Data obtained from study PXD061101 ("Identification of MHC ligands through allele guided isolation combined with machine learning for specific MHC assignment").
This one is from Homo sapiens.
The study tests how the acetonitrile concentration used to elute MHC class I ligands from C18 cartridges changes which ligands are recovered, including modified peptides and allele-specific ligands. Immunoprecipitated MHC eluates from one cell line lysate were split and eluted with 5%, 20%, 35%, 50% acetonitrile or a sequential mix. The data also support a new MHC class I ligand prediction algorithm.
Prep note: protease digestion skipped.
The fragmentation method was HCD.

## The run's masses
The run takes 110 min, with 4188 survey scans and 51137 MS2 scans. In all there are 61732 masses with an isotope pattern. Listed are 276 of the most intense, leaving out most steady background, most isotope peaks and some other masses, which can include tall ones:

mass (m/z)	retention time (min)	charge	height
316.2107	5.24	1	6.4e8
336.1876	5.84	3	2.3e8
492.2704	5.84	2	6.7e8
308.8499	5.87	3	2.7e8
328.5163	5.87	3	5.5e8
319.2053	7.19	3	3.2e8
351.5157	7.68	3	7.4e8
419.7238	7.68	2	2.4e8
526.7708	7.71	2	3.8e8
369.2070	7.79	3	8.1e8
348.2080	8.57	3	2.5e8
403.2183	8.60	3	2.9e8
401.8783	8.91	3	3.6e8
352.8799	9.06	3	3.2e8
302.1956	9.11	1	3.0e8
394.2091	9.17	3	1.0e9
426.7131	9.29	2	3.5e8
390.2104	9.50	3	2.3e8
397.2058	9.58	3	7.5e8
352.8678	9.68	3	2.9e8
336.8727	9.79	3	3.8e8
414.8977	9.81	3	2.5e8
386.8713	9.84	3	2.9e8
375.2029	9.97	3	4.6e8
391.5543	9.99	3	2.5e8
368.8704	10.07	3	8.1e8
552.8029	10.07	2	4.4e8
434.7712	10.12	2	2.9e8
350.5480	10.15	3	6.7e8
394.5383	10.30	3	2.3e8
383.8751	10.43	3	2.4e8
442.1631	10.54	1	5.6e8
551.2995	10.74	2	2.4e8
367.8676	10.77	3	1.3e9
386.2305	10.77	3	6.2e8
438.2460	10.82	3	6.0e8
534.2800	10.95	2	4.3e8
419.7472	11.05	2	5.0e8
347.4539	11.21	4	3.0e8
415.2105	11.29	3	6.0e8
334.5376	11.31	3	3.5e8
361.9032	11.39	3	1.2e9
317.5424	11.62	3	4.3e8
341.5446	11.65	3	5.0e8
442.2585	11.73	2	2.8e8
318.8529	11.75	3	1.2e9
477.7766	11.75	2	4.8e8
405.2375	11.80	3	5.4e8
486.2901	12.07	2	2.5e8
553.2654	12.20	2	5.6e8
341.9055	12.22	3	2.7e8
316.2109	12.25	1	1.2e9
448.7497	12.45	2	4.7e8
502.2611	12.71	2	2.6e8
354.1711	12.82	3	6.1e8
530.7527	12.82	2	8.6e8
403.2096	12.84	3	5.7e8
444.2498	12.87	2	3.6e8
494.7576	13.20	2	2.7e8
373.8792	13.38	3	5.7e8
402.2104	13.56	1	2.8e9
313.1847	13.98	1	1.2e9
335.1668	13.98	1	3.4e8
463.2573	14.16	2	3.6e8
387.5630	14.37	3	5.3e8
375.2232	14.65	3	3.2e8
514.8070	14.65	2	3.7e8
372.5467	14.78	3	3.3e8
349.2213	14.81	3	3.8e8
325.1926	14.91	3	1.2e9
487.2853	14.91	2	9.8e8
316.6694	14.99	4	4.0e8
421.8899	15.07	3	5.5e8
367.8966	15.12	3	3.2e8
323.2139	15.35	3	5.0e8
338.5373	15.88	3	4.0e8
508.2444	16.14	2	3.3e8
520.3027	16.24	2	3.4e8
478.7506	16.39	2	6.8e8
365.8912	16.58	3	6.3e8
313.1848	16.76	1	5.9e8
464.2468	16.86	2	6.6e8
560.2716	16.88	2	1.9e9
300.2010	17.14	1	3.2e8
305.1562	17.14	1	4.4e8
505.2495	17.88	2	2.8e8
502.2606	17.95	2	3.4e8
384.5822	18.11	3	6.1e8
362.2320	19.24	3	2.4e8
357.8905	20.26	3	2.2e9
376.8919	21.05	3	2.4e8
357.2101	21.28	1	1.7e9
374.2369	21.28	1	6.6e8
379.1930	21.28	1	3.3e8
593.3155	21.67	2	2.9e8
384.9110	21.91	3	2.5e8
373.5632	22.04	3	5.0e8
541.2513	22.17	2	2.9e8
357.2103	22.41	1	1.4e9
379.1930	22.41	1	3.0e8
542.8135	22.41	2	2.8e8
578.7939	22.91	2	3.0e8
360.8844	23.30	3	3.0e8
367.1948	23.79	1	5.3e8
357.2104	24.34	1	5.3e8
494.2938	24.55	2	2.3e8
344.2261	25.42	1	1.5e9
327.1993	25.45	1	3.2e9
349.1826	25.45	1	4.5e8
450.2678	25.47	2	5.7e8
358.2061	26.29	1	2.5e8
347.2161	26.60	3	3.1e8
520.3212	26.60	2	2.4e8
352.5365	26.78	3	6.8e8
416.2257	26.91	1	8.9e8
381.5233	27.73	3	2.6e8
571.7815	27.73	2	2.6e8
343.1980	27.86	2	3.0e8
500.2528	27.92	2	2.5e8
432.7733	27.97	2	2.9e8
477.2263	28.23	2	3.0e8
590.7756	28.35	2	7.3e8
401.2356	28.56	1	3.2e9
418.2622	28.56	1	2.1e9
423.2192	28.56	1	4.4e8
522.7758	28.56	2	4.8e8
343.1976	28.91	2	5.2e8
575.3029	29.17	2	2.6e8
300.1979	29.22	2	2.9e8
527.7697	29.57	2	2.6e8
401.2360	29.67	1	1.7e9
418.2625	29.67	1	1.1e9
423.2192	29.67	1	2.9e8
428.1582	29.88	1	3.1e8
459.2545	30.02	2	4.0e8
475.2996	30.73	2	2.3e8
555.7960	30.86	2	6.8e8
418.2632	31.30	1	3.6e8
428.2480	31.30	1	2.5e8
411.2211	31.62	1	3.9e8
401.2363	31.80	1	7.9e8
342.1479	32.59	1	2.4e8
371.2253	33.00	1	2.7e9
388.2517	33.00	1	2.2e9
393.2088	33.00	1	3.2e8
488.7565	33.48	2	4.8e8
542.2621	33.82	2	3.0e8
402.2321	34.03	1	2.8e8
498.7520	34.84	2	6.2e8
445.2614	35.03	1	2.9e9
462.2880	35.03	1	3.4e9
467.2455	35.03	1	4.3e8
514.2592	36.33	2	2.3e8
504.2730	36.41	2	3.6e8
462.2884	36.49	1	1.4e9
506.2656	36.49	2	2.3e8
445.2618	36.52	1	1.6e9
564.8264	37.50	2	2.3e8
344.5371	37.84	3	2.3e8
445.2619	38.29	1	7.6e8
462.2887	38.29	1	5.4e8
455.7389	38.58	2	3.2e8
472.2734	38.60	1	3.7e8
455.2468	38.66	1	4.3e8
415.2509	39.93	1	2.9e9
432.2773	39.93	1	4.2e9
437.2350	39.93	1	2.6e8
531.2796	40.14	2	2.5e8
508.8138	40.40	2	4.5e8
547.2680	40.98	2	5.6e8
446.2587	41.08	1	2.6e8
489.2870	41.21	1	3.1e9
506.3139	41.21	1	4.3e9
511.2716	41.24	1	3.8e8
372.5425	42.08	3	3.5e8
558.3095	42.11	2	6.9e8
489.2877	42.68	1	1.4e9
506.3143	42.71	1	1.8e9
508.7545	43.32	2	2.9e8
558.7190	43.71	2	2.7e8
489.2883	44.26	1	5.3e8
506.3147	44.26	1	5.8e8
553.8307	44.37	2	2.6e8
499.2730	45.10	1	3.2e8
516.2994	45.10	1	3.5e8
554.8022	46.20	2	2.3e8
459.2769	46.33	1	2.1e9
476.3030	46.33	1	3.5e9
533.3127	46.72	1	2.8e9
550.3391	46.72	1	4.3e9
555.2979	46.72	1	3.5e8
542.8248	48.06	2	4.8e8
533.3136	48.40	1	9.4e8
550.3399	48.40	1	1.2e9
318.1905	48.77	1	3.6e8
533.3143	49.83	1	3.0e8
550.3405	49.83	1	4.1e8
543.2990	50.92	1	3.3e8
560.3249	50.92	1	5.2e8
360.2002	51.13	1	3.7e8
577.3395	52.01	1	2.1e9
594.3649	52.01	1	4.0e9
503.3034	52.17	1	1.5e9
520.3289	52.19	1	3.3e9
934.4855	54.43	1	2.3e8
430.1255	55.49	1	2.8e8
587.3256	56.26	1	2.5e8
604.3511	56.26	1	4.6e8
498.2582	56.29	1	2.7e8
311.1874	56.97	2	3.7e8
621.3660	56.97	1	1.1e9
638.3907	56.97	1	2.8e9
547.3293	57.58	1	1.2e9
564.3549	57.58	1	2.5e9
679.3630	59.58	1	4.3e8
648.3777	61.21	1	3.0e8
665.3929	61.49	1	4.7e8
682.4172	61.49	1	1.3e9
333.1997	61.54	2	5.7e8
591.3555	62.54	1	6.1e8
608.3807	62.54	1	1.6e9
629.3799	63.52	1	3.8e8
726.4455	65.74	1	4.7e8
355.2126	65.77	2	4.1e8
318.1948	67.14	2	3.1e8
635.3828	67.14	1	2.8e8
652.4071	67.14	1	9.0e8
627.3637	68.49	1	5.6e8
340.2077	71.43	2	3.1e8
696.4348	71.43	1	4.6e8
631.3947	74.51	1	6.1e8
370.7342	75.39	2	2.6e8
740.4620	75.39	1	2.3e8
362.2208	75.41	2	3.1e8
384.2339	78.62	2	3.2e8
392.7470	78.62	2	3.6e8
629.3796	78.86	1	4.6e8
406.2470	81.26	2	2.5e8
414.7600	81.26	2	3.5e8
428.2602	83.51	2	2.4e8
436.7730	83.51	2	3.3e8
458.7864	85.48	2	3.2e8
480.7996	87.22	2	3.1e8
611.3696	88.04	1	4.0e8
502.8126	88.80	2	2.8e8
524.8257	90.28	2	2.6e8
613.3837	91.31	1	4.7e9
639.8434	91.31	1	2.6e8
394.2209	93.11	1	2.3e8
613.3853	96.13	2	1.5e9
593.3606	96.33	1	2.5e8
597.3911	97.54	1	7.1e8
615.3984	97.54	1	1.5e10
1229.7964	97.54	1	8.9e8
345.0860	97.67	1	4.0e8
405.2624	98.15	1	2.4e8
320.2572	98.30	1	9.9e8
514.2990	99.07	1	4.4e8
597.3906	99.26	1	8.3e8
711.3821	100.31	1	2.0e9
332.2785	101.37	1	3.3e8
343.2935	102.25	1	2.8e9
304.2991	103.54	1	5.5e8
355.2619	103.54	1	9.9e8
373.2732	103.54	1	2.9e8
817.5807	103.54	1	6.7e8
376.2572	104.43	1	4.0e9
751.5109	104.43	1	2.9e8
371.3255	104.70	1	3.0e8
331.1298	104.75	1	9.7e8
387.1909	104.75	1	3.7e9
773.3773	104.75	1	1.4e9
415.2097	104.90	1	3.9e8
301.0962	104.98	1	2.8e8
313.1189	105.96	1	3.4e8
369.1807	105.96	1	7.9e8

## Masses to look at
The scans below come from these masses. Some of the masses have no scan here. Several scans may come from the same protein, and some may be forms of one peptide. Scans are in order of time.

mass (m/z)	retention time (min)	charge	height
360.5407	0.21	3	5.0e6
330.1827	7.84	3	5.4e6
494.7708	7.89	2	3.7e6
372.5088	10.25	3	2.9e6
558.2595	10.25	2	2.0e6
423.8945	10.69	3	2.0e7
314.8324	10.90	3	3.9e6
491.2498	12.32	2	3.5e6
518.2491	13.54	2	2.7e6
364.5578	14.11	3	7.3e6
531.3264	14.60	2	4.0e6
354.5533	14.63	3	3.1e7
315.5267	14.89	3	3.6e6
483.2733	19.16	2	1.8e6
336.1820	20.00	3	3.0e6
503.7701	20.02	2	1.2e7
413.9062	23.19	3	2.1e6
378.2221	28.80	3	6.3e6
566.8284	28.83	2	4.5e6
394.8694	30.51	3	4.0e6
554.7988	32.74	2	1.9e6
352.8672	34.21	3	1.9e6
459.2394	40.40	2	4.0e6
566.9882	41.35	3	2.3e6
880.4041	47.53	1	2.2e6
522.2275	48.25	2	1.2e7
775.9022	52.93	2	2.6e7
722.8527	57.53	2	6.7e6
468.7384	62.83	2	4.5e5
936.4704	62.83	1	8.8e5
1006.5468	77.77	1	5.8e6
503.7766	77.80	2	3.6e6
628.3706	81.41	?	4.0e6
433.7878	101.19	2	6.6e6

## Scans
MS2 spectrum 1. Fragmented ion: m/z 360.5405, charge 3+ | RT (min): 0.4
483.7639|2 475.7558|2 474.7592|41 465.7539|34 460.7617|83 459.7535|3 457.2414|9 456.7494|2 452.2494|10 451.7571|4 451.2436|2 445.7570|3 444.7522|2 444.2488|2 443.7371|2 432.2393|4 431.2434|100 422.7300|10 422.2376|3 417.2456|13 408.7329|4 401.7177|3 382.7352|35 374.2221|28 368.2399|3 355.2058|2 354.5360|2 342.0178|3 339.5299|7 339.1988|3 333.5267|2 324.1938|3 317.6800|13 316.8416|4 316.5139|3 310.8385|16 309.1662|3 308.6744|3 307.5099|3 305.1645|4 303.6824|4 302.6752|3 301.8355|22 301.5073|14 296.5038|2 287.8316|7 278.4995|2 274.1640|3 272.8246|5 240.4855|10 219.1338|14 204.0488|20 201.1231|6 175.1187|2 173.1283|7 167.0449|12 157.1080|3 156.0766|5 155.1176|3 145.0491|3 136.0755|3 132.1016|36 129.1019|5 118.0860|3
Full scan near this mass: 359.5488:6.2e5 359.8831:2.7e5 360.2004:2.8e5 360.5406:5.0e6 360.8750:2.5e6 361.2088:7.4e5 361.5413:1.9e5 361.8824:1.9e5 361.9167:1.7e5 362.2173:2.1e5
Peaks accounted for: y1 +L at 132.1016, y2 +S at 219.1338, b4 2+ at 274.1640, b5 2+ +S at 317.6800, b6 2+ +L at 374.2221, b7 2+ +N at 431.2434, b8 2+ +S at 474.7592, y2-H2O at 201.1231, b5-H2O 2+ at 308.6744, b5-NH3 2+ at 309.1662, b7-H2O 2+ at 422.2376, b7-NH3 2+ at 422.7300, b8-H2O 2+ at 465.7539, precursor-H2O 3+ at 354.5360
Peptide: RPRHSLNSL
Certainty: 0.99
Could also be: -

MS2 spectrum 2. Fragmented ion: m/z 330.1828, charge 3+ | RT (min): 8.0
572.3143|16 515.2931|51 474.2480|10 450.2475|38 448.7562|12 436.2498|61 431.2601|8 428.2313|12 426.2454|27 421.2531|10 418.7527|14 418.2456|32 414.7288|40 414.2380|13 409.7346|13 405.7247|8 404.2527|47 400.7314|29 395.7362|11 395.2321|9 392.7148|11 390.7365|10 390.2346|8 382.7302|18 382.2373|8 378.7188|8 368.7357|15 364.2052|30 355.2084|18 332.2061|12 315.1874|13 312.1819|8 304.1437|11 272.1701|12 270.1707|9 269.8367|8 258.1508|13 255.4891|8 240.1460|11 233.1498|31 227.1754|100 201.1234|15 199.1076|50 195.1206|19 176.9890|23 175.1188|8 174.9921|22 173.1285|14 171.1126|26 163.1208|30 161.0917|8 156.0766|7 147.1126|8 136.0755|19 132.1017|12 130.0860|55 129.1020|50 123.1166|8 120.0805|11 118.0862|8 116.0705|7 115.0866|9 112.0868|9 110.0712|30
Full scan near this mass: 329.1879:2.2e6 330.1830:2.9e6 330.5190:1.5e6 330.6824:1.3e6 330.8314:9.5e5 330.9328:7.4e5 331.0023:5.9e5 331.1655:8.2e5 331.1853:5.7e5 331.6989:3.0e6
Peaks accounted for: y2 +AA at 161.0917, y5 +PRT at 515.2931, y5 2+ at 258.1508, y6 +G at 572.3143, y8 2+ +RL at 421.2531, b2 +M[Oxidation]R at 304.1437, b4 +LG at 474.2480, b6 2+ +PR at 364.2052, b7 2+ +T at 414.7288, b8 2+ +A at 450.2475, b2-CH4SO at 240.1460, b7-H2O 2+ at 405.7247, internal-PRT at 355.2084, internal-PRTA at 426.2454, imm. R-NH3 at 112.0868
Peptide: M[Oxidation]RLGPRTAA
Certainty: 0.99
Could also be: -

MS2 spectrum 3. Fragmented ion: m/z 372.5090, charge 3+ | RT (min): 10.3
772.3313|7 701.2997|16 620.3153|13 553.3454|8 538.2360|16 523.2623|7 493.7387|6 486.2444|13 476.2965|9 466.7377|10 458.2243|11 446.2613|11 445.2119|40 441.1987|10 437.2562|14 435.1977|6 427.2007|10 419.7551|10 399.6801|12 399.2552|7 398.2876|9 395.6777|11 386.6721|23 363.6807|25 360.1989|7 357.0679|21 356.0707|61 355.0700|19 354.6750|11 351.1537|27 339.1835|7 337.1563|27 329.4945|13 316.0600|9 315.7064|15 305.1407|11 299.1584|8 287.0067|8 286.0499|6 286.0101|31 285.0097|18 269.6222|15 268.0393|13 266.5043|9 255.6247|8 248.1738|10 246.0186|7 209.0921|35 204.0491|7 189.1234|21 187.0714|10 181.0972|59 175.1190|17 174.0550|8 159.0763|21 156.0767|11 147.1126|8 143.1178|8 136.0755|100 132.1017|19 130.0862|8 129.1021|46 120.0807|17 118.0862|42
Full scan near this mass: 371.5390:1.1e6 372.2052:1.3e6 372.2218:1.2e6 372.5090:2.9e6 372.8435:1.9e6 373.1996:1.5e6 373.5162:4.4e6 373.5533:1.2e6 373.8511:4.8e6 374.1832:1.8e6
Peaks accounted for: y1 +V at 118.0862, y2 +A at 189.1234, y5 2+ +RDH at 299.1584, y6 2+ +E at 363.6807, y7 2+ +Y at 445.2119, y8 2+ +P at 493.7387, y8 3+ at 329.4945, y6-H2O 2+ at 354.6750, b2-H2O at 209.0921, b6-H2O at 772.3313, internal-ERDH at 538.2360, imm. Y at 136.0755
Peptide: EPYERDHAV
Certainty: 0.99
Could also be: -

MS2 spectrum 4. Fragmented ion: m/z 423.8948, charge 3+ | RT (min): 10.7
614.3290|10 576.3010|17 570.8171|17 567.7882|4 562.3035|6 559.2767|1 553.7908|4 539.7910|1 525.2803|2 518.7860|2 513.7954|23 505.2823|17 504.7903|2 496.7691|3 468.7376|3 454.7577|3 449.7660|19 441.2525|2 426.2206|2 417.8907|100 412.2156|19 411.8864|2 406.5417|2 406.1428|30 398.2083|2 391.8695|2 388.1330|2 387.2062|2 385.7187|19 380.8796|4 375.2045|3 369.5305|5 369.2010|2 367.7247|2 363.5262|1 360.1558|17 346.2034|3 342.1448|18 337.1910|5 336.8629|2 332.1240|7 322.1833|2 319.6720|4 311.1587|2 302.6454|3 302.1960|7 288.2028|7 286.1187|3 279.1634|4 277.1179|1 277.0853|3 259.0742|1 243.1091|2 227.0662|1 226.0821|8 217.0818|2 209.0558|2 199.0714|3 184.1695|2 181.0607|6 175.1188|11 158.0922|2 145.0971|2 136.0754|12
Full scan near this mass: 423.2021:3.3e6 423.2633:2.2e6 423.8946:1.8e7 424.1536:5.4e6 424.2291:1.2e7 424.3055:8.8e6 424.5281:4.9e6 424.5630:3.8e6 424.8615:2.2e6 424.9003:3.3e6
Peaks accounted for: y1 +R at 175.1188, y2 +L at 288.2028, y4 +YY at 614.3290, y5 2+ +R at 385.7187, y6 2+ +K at 449.7660, y7 2+ +Q at 513.7954, y8 2+ +N at 570.8171, y8 3+ at 380.8796, y1-NH3 at 158.0922, y6-NH3 2+ at 441.2525, y7-NH3 2+ at 505.2823, y8-NH3 2+ at 562.3035, b2-H2O at 226.0821, b2-NH3 at 227.0662, b5-H2O 2+ at 319.6720, precursor-H2O 3+ at 417.8907, internal-NQ at 243.1091, imm. Y at 136.0754
Peptide: ENQKRYYLR
Certainty: 0.99
Could also be: -

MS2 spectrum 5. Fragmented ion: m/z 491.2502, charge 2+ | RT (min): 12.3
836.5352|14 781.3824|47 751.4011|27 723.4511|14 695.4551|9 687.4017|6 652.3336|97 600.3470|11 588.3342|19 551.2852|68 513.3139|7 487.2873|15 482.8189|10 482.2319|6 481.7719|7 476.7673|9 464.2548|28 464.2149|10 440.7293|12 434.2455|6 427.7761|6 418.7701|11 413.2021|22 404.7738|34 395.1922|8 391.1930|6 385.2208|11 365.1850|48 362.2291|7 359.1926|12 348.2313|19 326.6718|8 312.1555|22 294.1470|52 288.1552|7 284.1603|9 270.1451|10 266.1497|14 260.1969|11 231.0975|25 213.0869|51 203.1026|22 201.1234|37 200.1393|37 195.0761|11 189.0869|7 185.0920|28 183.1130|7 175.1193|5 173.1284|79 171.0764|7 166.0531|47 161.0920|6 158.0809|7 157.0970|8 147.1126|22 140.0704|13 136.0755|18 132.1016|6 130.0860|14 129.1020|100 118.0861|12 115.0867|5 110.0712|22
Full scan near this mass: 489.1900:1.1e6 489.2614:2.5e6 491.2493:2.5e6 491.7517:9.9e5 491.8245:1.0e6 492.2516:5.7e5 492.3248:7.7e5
Peaks accounted for: y1 +M[Oxidation] at 166.0531, y2 +K at 294.1470, y3 +A at 365.1850, y4 +V at 464.2548, y5 +S at 551.2852, y6 +T at 652.3336, y6 2+ at 326.6718, y7 +V at 751.4011, b2 +ET at 231.0975, y5-CH4SO at 487.2873, y6-CH4SO at 588.3342, y7-CH4SO at 687.4017, b2-H2O at 213.0869, b3-H2O at 312.1555, b4-H2O at 413.2021, a2 at 203.1026, internal-VTS-H2O at 270.1451, internal-VTS at 288.1552, internal-TSVA at 359.1926
Peptide: ETVTSVAKM[Oxidation]
Certainty: 0.99
Could also be: -

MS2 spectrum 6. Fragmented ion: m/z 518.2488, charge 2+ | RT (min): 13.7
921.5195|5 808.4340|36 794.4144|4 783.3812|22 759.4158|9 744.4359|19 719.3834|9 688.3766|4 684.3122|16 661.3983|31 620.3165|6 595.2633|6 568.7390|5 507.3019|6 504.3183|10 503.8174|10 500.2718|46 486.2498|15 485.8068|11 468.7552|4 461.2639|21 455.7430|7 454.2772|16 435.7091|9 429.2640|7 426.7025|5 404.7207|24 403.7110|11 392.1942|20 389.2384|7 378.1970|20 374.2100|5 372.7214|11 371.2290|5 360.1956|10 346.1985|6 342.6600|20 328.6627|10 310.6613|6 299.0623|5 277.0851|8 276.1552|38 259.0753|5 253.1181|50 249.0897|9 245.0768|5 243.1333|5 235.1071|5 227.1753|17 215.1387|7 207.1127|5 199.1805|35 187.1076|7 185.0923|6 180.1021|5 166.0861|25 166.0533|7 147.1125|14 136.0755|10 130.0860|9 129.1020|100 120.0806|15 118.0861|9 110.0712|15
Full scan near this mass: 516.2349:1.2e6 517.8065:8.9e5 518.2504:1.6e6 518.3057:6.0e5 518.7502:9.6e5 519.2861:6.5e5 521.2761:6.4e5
Peaks accounted for: y1 +F at 166.0861, y2 +S at 253.1181, y6 at 688.3766, y7 +A at 759.4158, b2 +M[Oxidation]E at 277.0851, b6 at 684.3122, b6 2+ at 342.6600, b7 +V at 783.3812, b7 2+ at 392.1942, b8 2+ +S at 435.7091, y2-H2O at 235.1071, b2-H2O at 259.0753, b5-H2O at 595.2633, b6-CH4SO at 620.3165, b7-CH4SO at 719.3834, b8-H2O 2+ at 426.7025, a2 at 249.0897, precursor-CH4SO 2+ at 486.2498, imm. H at 110.0712, imm. F at 120.0806
Peptide: M[Oxidation]EAKHAVSF
Certainty: 0.99
Could also be: -

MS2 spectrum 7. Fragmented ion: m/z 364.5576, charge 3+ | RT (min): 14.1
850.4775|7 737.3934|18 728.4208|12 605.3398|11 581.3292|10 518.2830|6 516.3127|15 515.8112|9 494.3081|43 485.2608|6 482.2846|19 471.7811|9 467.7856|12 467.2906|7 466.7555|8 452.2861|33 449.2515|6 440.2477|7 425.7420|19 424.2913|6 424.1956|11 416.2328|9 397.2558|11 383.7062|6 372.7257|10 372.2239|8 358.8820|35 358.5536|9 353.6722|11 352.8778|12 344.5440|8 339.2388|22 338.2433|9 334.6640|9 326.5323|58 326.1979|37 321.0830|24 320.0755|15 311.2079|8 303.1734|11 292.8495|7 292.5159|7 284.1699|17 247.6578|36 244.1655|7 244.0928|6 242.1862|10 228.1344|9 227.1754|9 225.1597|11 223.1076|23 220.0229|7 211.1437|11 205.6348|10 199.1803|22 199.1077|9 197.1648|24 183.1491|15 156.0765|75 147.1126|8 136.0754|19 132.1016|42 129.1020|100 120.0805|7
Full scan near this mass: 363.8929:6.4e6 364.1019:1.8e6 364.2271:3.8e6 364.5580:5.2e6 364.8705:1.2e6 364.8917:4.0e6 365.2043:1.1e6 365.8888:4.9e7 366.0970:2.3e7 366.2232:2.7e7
Peaks accounted for: y1 +H at 156.0765, y2 +K at 284.1699, y3 +L at 397.2558, y4 +P at 494.3081, y4 2+ at 247.6578, y6 +NE at 737.3934, y7 +L at 850.4775, y7 2+ at 425.7420, y8 2+ +I at 482.2846, b2 +KI at 242.1862, y5-H2O at 605.3398, y5-H2O 2+ at 303.1734, b2-NH3 at 225.1597, b3-NH3 at 338.2433, b4-NH3 at 452.2861, b5-NH3 at 581.3292, precursor-H2O 3+ at 358.5536, precursor-NH3 3+ at 358.8820, internal-PLK at 339.2388
Peptide: KILNEPLKH
Certainty: 0.99
Could also be: -

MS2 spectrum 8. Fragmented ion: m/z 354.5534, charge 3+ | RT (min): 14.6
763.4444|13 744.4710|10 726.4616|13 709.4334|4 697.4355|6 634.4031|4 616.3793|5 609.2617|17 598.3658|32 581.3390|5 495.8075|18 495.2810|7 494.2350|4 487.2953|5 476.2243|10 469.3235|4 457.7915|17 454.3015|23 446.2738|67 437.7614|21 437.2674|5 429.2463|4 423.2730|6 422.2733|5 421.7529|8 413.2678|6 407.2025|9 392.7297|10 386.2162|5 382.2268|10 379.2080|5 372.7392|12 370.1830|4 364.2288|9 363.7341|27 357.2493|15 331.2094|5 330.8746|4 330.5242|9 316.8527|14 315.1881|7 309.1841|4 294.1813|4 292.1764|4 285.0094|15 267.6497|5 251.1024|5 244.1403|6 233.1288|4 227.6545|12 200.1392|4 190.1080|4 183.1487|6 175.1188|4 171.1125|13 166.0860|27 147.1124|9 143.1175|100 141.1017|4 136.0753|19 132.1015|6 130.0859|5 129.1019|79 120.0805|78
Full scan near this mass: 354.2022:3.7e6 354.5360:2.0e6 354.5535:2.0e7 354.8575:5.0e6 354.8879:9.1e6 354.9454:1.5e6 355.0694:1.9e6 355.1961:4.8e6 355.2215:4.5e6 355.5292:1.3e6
Peaks accounted for: y1 +F at 166.0860, y2 +K at 294.1813, y5 +RIA at 634.4031, y6 +E at 763.4444, y6 2+ at 382.2268, y7 2+ +K at 446.2738, y8 2+ +V at 495.8075, y8 3+ at 330.8746, b2 +AV at 171.1125, b6 at 697.4355, y7-H2O 2+ at 437.2674, y7-NH3 2+ at 437.7614, y8-NH3 2+ at 487.2953, b3-H2O 2+ at 141.1017, a2 at 143.1175, internal-AK at 200.1392, internal-RIAK at 469.3235, imm. F at 120.0805, y8 3+ iso1 at 331.2094
Peptide: AVKERIAKF
Certainty: 0.99
Could also be: -

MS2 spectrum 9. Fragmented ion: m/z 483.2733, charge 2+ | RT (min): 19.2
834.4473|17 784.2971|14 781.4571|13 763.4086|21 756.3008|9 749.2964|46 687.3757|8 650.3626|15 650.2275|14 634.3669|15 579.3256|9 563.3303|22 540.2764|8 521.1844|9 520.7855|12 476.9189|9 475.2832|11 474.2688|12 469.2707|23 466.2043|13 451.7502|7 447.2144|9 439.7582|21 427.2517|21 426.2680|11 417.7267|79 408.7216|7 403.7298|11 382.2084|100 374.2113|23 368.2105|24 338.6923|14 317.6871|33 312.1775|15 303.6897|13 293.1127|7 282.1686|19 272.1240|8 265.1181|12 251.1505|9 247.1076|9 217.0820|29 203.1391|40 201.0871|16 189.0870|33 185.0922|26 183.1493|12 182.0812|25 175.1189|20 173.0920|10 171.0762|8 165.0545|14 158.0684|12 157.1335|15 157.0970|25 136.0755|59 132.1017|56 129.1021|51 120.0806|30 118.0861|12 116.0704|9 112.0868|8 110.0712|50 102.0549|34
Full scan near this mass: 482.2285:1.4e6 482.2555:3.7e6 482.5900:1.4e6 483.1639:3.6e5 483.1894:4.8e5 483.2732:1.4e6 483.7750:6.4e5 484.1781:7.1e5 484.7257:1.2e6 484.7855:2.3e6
Peaks accounted for: y1 +I at 132.1017, y2 +A at 203.1391, y5 +HAE at 540.2764, y7 +KL at 781.4571, y8 2+ +P at 439.7582, b2 +SP at 185.0922, b4 +KL at 426.2680, b5 +H at 563.3303, b5 2+ at 282.1686, b6 +A at 634.3669, b6 2+ at 317.6871, b7 +E at 763.4086, b7 2+ at 382.2084, b8 +A at 834.4473, b8 2+ at 417.7267, b8-H2O 2+ at 408.7216, a2 at 157.0970, precursor-H2O 2+ at 474.2688, internal-AE-CO at 173.0920, internal-AE at 201.0871, internal-LH at 251.1505, internal-AEA at 272.1240, imm. E at 102.0549, imm. H at 110.0712
Peptide: SPKLHAEAI
Certainty: 0.99
Could also be: -

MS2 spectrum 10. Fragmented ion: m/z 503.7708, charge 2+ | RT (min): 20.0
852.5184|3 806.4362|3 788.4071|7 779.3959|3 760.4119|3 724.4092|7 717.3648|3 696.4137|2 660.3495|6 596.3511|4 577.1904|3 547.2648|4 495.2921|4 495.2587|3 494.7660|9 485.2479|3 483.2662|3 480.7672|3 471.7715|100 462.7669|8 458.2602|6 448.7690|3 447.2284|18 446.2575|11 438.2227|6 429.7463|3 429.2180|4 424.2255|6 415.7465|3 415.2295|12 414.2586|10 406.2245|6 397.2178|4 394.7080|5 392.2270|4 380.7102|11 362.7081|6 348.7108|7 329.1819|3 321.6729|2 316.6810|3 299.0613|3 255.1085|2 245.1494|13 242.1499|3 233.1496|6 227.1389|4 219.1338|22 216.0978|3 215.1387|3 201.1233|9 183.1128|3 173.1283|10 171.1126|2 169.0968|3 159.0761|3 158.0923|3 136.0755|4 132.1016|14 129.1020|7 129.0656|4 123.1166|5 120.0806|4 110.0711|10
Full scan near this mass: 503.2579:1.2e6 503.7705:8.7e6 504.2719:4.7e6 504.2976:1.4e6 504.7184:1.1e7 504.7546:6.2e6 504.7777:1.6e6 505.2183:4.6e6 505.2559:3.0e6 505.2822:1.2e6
Peaks accounted for: y1 +L at 132.1016, y2 +S at 219.1338, y8 2+ at 446.2575, b4 at 547.2648, b5 +I at 660.3495, b6 +G at 717.3648, b7 +A at 788.4071, b7 2+ at 394.7080, b8 2+ +S at 438.2227, y2-H2O at 201.1233, y4-H2O at 329.1819, y8-CH4SO 2+ at 414.2586, b2-NH3 at 255.1085, b4-CH4SO at 483.2662, b5-CH4SO at 596.3511, b5-H2O 2+ at 321.6729, b7-CH4SO at 724.4092, b8-H2O 2+ at 429.2180, a7 at 760.4119, precursor-CH4SO 2+ at 471.7715, precursor-H2O 2+ at 494.7660, precursor-NH3 2+ at 495.2587, internal-GAS at 216.0978, internal-IGA at 242.1499
Peptide: DRM[Oxidation]KIGASL
Certainty: 0.99
Could also be: -

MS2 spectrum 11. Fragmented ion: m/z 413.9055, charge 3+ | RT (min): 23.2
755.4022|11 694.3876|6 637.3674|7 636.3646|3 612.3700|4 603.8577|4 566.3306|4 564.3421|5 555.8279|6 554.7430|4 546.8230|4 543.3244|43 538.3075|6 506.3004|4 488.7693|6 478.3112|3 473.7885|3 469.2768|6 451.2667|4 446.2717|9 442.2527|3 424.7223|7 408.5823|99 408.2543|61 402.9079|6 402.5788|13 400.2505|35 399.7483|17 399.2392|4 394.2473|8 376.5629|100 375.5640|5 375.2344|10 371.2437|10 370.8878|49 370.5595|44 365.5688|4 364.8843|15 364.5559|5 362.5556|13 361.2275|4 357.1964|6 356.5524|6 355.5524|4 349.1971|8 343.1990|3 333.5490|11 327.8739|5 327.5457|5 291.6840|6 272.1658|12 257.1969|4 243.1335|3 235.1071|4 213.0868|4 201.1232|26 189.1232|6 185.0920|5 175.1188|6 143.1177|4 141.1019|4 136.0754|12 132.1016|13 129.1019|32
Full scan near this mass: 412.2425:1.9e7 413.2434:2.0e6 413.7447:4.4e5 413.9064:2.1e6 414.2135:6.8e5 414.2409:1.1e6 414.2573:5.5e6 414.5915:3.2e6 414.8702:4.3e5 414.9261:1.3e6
Peaks accounted for: y1 +R at 175.1188, y3 +SL at 375.2344, y4 +A at 446.2717, y5 +P at 543.3244, y5 2+ at 272.1658, y7 +PD at 755.4022, y8 2+ +K at 442.2527, y9 2+ +K at 506.3004, y10 3+ +L at 375.5640, b5 2+ at 291.6840, b6 2+ +D at 349.1971, a2 at 201.1232
Peptide: DLKKPDPASLR
Certainty: 0.99
Could also be: -

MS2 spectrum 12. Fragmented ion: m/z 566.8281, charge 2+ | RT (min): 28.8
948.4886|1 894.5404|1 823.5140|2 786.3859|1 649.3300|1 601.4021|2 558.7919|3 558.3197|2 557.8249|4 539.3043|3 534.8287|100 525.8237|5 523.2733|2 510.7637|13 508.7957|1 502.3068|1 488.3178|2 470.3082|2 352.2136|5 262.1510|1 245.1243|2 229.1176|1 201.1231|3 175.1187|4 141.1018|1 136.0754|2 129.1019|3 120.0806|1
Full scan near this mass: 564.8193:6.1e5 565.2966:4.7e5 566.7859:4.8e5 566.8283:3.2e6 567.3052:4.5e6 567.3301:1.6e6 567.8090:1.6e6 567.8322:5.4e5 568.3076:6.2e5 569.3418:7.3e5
Peaks accounted for: y1 +R at 175.1187, y2 +S at 262.1510, y4 +LI at 488.3178, y5 +I at 601.4021, y8 2+ +VM[Oxidation]R at 502.3068, b2 +EV at 229.1176, y2-NH3 at 245.1243, y4-H2O at 470.3082, b8-CH4SO at 894.5404, a2 at 201.1231, precursor-CH4SO 2+ at 534.8287, precursor-H2O 2+ at 557.8249, precursor-NH3 2+ at 558.3197
Peptide: EVM[Oxidation]RILISR
Certainty: 0.90
Could also be: -

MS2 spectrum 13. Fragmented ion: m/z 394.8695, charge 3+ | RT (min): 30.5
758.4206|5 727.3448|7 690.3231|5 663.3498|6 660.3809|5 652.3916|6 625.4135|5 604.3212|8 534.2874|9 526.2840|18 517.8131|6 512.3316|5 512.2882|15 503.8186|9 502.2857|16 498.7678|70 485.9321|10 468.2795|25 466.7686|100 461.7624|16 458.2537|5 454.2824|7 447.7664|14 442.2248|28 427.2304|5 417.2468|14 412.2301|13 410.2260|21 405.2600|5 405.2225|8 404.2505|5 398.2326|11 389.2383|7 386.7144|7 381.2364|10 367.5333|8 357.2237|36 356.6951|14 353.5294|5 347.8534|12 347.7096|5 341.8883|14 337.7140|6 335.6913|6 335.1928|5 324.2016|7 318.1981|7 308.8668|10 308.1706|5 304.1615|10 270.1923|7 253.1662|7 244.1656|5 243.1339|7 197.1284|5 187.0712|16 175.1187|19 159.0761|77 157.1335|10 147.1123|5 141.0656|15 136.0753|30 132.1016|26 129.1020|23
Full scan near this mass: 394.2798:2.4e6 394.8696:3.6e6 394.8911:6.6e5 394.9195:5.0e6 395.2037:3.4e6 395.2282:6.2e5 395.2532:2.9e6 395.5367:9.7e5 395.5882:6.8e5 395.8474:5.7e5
Peaks accounted for: y1 +R at 175.1187, y2 +E at 304.1615, y3 +I at 417.2468, y5 +YM[Oxidation] at 727.3448, y6 2+ +R at 442.2248, y7 2+ +L at 498.7678, y8 2+ +A at 534.2874, b2 +DA at 187.0712, y5-CH4SO at 663.3498, y6-CH4SO 2+ at 410.2260, y7-CH4SO 2+ at 466.7686, y8-CH4SO 2+ at 502.2857, a2 at 159.0761, imm. Y at 136.0753
Peptide: DALRYM[Oxidation]IER
Certainty: 0.99
Could also be: -

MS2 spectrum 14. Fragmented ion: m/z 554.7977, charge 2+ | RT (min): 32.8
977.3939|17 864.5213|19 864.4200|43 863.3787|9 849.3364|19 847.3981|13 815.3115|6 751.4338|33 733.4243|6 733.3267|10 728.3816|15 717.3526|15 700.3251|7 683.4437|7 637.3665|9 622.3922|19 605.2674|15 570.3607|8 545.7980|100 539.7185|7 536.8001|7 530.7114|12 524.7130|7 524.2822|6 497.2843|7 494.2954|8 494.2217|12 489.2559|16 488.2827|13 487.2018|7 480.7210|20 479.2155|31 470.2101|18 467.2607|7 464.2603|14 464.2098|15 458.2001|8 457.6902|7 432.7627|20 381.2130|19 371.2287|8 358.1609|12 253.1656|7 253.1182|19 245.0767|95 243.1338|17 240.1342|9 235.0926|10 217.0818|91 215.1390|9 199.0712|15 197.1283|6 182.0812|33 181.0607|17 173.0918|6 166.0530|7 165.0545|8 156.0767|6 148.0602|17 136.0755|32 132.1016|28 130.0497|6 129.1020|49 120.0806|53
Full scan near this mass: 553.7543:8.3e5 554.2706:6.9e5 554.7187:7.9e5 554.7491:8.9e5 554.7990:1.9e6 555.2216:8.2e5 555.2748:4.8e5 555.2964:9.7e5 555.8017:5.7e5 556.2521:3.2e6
Peaks accounted for: y1 +Y at 182.0812, y2 +A at 253.1182, y3 +K at 381.2130, y4 +I at 494.2954, y5 +K at 622.3922, y6 +E at 751.4338, y7 +I at 864.5213, y7 2+ at 432.7627, y8 2+ +E at 497.2843, b2 +DE at 245.0767, b3 +I at 358.1609, b4 +E at 487.2018, b6 +KI at 728.3816, b8 2+ +KA at 464.2603, y6-H2O at 733.4243, y8-H2O 2+ at 488.2827, a2 at 217.0818, precursor-H2O 2+ at 545.7980, internal-EI-CO at 215.1390, internal-EI at 243.1338, internal-IEK at 371.2287, imm. Y at 136.0755
Peptide: DEIEKIKAY
Certainty: 0.99
Could also be: -

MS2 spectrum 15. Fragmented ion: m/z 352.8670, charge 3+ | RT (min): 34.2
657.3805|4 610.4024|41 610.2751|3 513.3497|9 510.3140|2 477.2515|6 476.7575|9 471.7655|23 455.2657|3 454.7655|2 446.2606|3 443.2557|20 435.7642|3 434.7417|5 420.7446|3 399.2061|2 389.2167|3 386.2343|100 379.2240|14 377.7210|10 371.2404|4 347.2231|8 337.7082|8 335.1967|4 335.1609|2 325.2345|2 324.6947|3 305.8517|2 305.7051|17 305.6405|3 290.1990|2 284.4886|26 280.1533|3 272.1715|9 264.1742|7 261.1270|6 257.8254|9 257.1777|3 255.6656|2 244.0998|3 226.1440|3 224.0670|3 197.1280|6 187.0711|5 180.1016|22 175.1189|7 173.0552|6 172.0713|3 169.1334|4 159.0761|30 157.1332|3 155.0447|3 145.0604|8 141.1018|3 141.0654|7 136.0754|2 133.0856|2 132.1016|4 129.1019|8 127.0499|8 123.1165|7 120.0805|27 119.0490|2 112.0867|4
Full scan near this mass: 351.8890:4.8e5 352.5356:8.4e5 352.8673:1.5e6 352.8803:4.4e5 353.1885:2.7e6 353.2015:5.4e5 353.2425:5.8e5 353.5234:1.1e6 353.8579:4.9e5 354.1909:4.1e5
Peaks accounted for: y1 +R at 175.1189, y4 +PKL at 513.3497, y4 2+ at 257.1777, y5 +P at 610.4024, y5 2+ at 305.7051, y6 2+ +M[Oxidation] at 379.2240, y7 2+ +L at 435.7642, b2 +DA at 187.0711, y6-CH4SO 2+ at 347.2231, a2 at 159.0761, imm. R-NH3 at 112.0867
Peptide: DALM[Oxidation]PPKLR
Certainty: 0.99
Could also be: -

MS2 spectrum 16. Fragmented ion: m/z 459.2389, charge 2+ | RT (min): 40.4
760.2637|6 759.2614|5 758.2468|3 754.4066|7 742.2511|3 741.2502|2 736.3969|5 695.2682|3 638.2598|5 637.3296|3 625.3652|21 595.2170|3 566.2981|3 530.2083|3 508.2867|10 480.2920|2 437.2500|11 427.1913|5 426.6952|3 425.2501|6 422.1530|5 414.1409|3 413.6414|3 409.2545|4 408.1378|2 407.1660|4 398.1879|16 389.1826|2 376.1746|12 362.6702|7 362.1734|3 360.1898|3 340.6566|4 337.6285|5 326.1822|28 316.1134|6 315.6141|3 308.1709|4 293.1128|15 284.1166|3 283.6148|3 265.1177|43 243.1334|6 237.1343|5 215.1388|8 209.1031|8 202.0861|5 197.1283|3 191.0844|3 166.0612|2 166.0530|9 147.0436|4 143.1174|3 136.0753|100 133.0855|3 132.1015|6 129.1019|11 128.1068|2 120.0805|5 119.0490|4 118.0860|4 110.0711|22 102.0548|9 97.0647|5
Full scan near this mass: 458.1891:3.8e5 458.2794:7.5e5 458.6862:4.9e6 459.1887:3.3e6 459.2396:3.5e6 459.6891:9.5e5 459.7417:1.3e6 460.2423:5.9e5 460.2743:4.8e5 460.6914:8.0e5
Peaks accounted for: y1 +V at 118.0860, y3 +HA at 326.1822, y4 +V at 425.2501, y6 +SL at 625.3652, y7 +E at 754.4066, b2 +YE at 293.1128, y3-H2O at 308.1709, y7-H2O at 736.3969, a2 at 265.1177, internal-HA at 209.1031, internal-VH at 237.1343, internal-SLVH at 437.2500, imm. E at 102.0548, imm. H at 110.0711, imm. Y at 136.0753
Peptide: YESLVHAV
Certainty: 0.99
Could also be: -

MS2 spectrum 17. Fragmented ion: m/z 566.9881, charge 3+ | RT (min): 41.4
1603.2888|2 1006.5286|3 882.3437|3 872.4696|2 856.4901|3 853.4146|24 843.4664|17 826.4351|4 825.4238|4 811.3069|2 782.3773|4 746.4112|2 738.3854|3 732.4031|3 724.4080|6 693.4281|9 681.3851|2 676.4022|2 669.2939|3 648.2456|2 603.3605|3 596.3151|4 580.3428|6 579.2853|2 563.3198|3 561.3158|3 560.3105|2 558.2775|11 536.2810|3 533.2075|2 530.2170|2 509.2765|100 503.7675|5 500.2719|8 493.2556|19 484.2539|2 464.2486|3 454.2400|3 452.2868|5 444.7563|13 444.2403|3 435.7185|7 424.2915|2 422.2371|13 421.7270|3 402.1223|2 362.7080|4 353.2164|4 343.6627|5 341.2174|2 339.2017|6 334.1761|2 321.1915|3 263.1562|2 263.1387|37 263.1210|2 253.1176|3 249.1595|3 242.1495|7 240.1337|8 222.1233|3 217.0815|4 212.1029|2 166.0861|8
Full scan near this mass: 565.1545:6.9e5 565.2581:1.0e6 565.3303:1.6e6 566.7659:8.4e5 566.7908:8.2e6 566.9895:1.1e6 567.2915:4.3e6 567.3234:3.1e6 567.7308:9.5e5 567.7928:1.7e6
Peaks accounted for: y7 at 746.4112, y8 +P at 843.4664, y8 2+ at 422.2371, y9 +Y at 1006.5286, y9 2+ at 503.7675, y10 2+ +L at 560.3105, b2 +[Gln->pyro-Glu]-QK at 240.1337, b3 +V at 339.2017, b4 +L at 452.2868, b5 +Q at 580.3428, b6 +L at 693.4281, b7 +Y at 856.4901, y8-NH3 at 826.4351, b2-H2O at 222.1233, b3-H2O at 321.1915, b5-NH3 at 563.3198, b6-NH3 at 676.4022, a4 at 424.2915, precursor-NH3 3+ at 561.3158, internal-VLQ at 341.2174, internal-PNNK at 454.2400, internal-PNNKAA at 596.3151
Peptide: [Gln->pyro-Glu]-QKVLQLYPNNKAAKT
Certainty: 0.99
Could also be: -

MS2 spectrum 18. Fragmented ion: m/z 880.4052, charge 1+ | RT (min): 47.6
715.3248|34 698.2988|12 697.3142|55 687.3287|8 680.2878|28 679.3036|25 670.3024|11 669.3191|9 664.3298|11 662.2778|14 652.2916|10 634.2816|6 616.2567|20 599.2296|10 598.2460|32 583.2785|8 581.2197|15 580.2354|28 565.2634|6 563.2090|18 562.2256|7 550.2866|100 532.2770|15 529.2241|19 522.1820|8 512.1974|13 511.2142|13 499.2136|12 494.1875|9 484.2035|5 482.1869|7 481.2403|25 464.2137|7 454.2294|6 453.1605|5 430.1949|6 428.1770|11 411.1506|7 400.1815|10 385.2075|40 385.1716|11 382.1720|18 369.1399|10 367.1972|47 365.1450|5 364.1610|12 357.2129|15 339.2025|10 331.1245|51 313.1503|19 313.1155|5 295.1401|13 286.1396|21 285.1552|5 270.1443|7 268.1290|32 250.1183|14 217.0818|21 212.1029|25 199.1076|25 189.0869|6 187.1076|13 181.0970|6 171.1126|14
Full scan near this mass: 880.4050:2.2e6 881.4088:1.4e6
Peaks accounted for: y5 at 550.2866, y6 +N at 664.3298, b2 +SE at 217.0818, b3 +N at 331.1245, b4 +P at 428.1770, b5 +T at 529.2241, b6 +S at 616.2567, b7 +V at 715.3248, y5-H2O at 532.2770, b4-NH3 at 411.1506, b5-H2O at 511.2142, b5-NH3 at 512.1974, b6-H2O at 598.2460, b6-NH3 at 599.2296, b7-H2O at 697.3142, b7-NH3 at 698.2988, a2 at 189.0869, a4 at 400.1815, a7 at 687.3287, internal-PTS-H2O at 268.1290, internal-PTS at 286.1396, internal-NPT-H2O at 295.1401, internal-NPT at 313.1503, internal-PTSV at 385.2075
Peptide: SENPTSVF
Certainty: 0.99
Could also be: -

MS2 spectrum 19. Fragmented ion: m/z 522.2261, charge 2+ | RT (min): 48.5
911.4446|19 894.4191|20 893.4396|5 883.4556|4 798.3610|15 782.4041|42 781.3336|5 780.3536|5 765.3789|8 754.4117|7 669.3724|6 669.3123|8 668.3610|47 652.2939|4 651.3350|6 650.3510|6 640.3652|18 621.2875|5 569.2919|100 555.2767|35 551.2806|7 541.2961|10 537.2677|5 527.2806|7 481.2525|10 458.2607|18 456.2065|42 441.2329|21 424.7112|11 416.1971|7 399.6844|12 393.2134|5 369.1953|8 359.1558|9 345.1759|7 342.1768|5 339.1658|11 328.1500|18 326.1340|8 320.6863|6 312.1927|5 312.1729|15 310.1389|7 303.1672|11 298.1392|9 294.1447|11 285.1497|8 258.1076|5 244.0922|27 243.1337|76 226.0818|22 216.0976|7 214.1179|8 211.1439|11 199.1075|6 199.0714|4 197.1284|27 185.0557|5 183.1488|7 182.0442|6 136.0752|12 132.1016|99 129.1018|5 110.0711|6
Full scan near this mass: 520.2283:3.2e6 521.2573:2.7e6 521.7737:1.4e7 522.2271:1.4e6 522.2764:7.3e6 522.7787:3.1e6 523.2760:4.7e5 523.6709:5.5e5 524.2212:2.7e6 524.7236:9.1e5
Peaks accounted for: no ion series assigned
Peptide: no peptide assigned

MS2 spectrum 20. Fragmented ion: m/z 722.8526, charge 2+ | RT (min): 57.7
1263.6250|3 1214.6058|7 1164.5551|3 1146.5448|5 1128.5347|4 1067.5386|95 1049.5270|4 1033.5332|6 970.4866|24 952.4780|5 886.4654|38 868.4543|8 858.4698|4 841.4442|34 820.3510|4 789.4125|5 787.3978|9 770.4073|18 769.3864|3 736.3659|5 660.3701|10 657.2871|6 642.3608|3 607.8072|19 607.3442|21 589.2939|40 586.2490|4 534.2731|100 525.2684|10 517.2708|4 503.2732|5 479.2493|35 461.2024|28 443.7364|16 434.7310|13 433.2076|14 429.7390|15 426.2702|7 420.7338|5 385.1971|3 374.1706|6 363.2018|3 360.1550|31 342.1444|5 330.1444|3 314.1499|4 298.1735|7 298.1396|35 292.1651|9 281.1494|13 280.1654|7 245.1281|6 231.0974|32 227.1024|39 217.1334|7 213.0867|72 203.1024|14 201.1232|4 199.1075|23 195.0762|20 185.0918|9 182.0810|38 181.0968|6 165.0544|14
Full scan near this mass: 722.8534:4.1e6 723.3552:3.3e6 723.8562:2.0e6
Peaks accounted for: y1 +Y at 182.0810, y2 +V at 281.1494, y4 +PT at 479.2493, y5 +K at 607.3442, y6 +Y at 770.4073, y7 +A at 841.4442, y8 +E at 970.4866, y9 +P at 1067.5386, y9 2+ at 534.2731, y10 +F at 1214.6058, y10 2+ at 607.8072, b2 +ET at 231.0974, b10 at 1164.5551, b11 +V at 1263.6250, y8-H2O at 952.4780, y9-H2O at 1049.5270, y9-H2O 2+ at 525.2684, b2-H2O at 213.0867, b3-H2O at 360.1550, b5-H2O at 586.2490, b6-H2O at 657.2871, b7-H2O at 820.3510, b10-H2O at 1146.5448, a2 at 203.1024, internal-PT-H2O at 181.0968, internal-PT at 199.1075, internal-TV at 201.1232, internal-FP-CO at 217.1334, internal-PE at 227.1024, internal-FP at 245.1281, internal-PTV-H2O at 280.1654, internal-YK at 292.1651, internal-PEA at 298.1396, internal-PTV at 298.1735, internal-AYK at 363.2018, internal-FPE at 374.1706, internal-KPTV at 426.2702, internal-PEAY at 461.2024, internal-PEAYK at 589.2939
Peptide: ETFPEAYKPTVY
Certainty: 0.99
Could also be: -

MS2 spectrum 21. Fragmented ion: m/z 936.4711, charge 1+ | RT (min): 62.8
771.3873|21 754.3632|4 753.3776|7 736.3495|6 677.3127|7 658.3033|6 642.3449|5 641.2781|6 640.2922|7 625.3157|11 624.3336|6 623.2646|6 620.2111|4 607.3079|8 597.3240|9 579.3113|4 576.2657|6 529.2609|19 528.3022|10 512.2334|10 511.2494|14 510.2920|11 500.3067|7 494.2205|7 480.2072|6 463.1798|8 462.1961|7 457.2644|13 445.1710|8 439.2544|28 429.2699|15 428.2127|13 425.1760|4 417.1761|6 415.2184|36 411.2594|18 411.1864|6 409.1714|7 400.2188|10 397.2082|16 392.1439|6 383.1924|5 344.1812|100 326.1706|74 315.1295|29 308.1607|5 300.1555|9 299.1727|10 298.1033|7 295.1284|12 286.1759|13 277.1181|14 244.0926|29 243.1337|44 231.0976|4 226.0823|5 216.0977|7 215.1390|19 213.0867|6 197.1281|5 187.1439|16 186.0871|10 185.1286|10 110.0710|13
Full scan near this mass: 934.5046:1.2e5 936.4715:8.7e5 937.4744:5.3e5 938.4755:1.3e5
Peaks accounted for: y2 +EF at 295.1284, y3 +N at 409.1714, y4 +A at 480.2072, b2 +IE at 243.1337, b3 +T at 344.1812, b4 +I at 457.2644, b5 +A at 528.3022, b6 +N at 642.3449, b7 +E at 771.3873, y2-H2O at 277.1181, y4-H2O at 462.1961, y4-NH3 at 463.1798, y5-NH3 at 576.2657, y6-NH3 at 677.3127, b4-H2O at 439.2544, b5-H2O at 510.2920, b6-H2O at 624.3336, b6-NH3 at 625.3157, b7-H2O at 753.3776, b7-NH3 at 754.3632, a2 at 215.1390, a4 at 429.2699, a5 at 500.3067, internal-TIA at 286.1759, internal-IAN at 299.1727, internal-ANE at 315.1295, internal-TIAN at 400.2188, internal-ETIA at 415.2184, internal-IANE at 428.2127
Peptide: IETIANEF
Certainty: 0.95
Could also be: -

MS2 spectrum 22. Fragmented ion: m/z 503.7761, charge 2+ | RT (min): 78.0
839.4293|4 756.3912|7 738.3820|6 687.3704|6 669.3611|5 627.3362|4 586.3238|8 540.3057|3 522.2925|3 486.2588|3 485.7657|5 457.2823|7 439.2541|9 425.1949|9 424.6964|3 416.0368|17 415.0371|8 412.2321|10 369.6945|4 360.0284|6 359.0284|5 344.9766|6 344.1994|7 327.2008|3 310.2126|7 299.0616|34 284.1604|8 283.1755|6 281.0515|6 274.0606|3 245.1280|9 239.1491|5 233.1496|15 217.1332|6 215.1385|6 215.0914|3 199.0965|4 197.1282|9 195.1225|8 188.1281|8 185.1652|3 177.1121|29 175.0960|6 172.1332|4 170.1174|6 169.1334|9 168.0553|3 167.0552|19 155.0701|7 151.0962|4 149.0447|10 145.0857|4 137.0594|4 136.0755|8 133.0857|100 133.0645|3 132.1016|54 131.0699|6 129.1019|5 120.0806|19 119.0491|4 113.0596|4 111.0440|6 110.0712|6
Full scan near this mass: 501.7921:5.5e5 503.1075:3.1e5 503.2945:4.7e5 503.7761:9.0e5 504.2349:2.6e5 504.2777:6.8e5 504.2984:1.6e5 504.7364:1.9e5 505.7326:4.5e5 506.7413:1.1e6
Peaks accounted for: y1 +L at 132.1016, y2 +T at 233.1496, b2 +FP at 245.1280, b3 +V at 344.1994, b4 +I at 457.2823, b5 +E at 586.3238, b6 +T at 687.3704, y2-H2O at 215.1385, b6-H2O at 669.3611, b7-H2O at 756.3912, a2 at 217.1332, internal-PVI at 310.2126, internal-PVIE at 439.2541, internal-PVIET at 540.3057, internal-PVIETS at 627.3362, imm. F at 120.0806
Peptide: FPVIETSTL
Certainty: 0.99
Could also be: -

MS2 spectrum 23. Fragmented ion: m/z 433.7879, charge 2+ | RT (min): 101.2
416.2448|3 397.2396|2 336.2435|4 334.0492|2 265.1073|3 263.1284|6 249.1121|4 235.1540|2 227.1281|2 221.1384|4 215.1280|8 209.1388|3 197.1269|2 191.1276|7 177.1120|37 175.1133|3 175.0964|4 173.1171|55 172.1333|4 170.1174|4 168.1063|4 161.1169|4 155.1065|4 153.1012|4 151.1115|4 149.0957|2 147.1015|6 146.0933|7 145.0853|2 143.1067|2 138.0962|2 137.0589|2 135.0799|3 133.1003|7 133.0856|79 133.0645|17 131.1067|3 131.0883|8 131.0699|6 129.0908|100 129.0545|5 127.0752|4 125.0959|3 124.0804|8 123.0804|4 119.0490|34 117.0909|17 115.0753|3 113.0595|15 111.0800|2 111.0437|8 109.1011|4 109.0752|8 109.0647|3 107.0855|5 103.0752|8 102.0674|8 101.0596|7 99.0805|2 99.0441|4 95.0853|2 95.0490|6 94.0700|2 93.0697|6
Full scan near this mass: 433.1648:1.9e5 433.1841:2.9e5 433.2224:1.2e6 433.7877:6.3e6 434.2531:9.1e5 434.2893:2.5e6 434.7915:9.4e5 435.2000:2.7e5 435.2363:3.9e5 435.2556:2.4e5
Peaks accounted for: no ion series assigned
Peptide: unassigned

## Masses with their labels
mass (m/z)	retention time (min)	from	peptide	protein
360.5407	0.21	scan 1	RPRHSLNSL	KDM5B
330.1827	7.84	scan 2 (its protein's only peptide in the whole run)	M[Oxidation]RLGPRTAA	RCN2 (rests on one peptide)
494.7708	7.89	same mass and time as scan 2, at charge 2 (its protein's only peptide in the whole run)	M[Oxidation]RLGPRTAA	RCN2 (rests on one peptide)
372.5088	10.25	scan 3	EPYERDHAV	FBL (or a close relative)
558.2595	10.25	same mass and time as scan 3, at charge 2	EPYERDHAV	FBL (or a close relative)
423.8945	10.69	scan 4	ENQKRYYLR	ATAD2
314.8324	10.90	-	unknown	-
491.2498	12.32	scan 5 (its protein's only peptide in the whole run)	ETVTSVAKM[Oxidation]	ZSWIM3 (rests on one peptide)
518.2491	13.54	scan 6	M[Oxidation]EAKHAVSF	PAM
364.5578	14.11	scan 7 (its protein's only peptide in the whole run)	KILNEPLKH	MRPS2 (rests on one peptide)
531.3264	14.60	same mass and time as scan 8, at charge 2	AVKERIAKF	HSPH1
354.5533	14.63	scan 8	AVKERIAKF	HSPH1
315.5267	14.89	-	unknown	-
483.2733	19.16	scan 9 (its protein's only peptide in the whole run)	SPKLHAEAI	MRPL40 (rests on one peptide)
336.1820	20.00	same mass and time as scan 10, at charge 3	DRM[Oxidation]KIGASL	ATAD2
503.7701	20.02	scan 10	DRM[Oxidation]KIGASL	ATAD2
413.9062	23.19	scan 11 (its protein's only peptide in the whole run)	DLKKPDPASLR	CIAPIN1 (rests on one peptide)
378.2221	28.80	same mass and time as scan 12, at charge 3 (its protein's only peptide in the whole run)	EVM[Oxidation]RILISR	ACAD8 (rests on one peptide)
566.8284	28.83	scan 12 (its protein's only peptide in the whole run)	EVM[Oxidation]RILISR	ACAD8 (rests on one peptide)
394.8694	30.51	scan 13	DALRYM[Oxidation]IER	KDM5B
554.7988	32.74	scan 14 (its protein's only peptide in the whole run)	DEIEKIKAY	MRPL1 (rests on one peptide)
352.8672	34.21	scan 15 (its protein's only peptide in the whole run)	DALM[Oxidation]PPKLR	ETV3 (rests on one peptide)
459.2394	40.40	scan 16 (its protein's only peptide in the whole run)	YESLVHAV	SLC25A17 (rests on one peptide)
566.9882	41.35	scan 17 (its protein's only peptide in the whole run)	[Gln->pyro-Glu]-QKVLQLYPNNKAAKT	FKBP4 (rests on one peptide)
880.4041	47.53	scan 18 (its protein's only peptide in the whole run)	SENPTSVF	S100PBP (rests on one peptide)
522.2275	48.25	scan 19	unknown	-
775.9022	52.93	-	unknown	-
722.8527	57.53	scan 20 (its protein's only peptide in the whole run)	ETFPEAYKPTVY	RHOH (rests on one peptide)
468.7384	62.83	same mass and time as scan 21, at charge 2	IETIANEF	HSPH1
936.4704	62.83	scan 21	IETIANEF	HSPH1
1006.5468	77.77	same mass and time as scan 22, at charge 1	FPVIETSTL	GTPBP4
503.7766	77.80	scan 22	FPVIETSTL	GTPBP4
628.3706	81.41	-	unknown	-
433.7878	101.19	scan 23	unknown	-

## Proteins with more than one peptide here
- Scans 1 and 13: 2 peptides of Lysine-specific demethylase 5B (KDM5B, Q9UGL1). These scans cover residues 982-990 and 1250-1258 of its 1544 residues.
- Scans 4 and 10: 2 peptides of ATPase family AAA domain-containing protein 2 (ATAD2, Q6PL18). These scans cover residues 289-297 and 403-411 of its 1390 residues.
- Scans 8 and 21: 2 peptides of Heat shock protein 105 kDa (HSPH1, Q92598). These scans cover residues 23-30 and 349-357 of its 858 residues.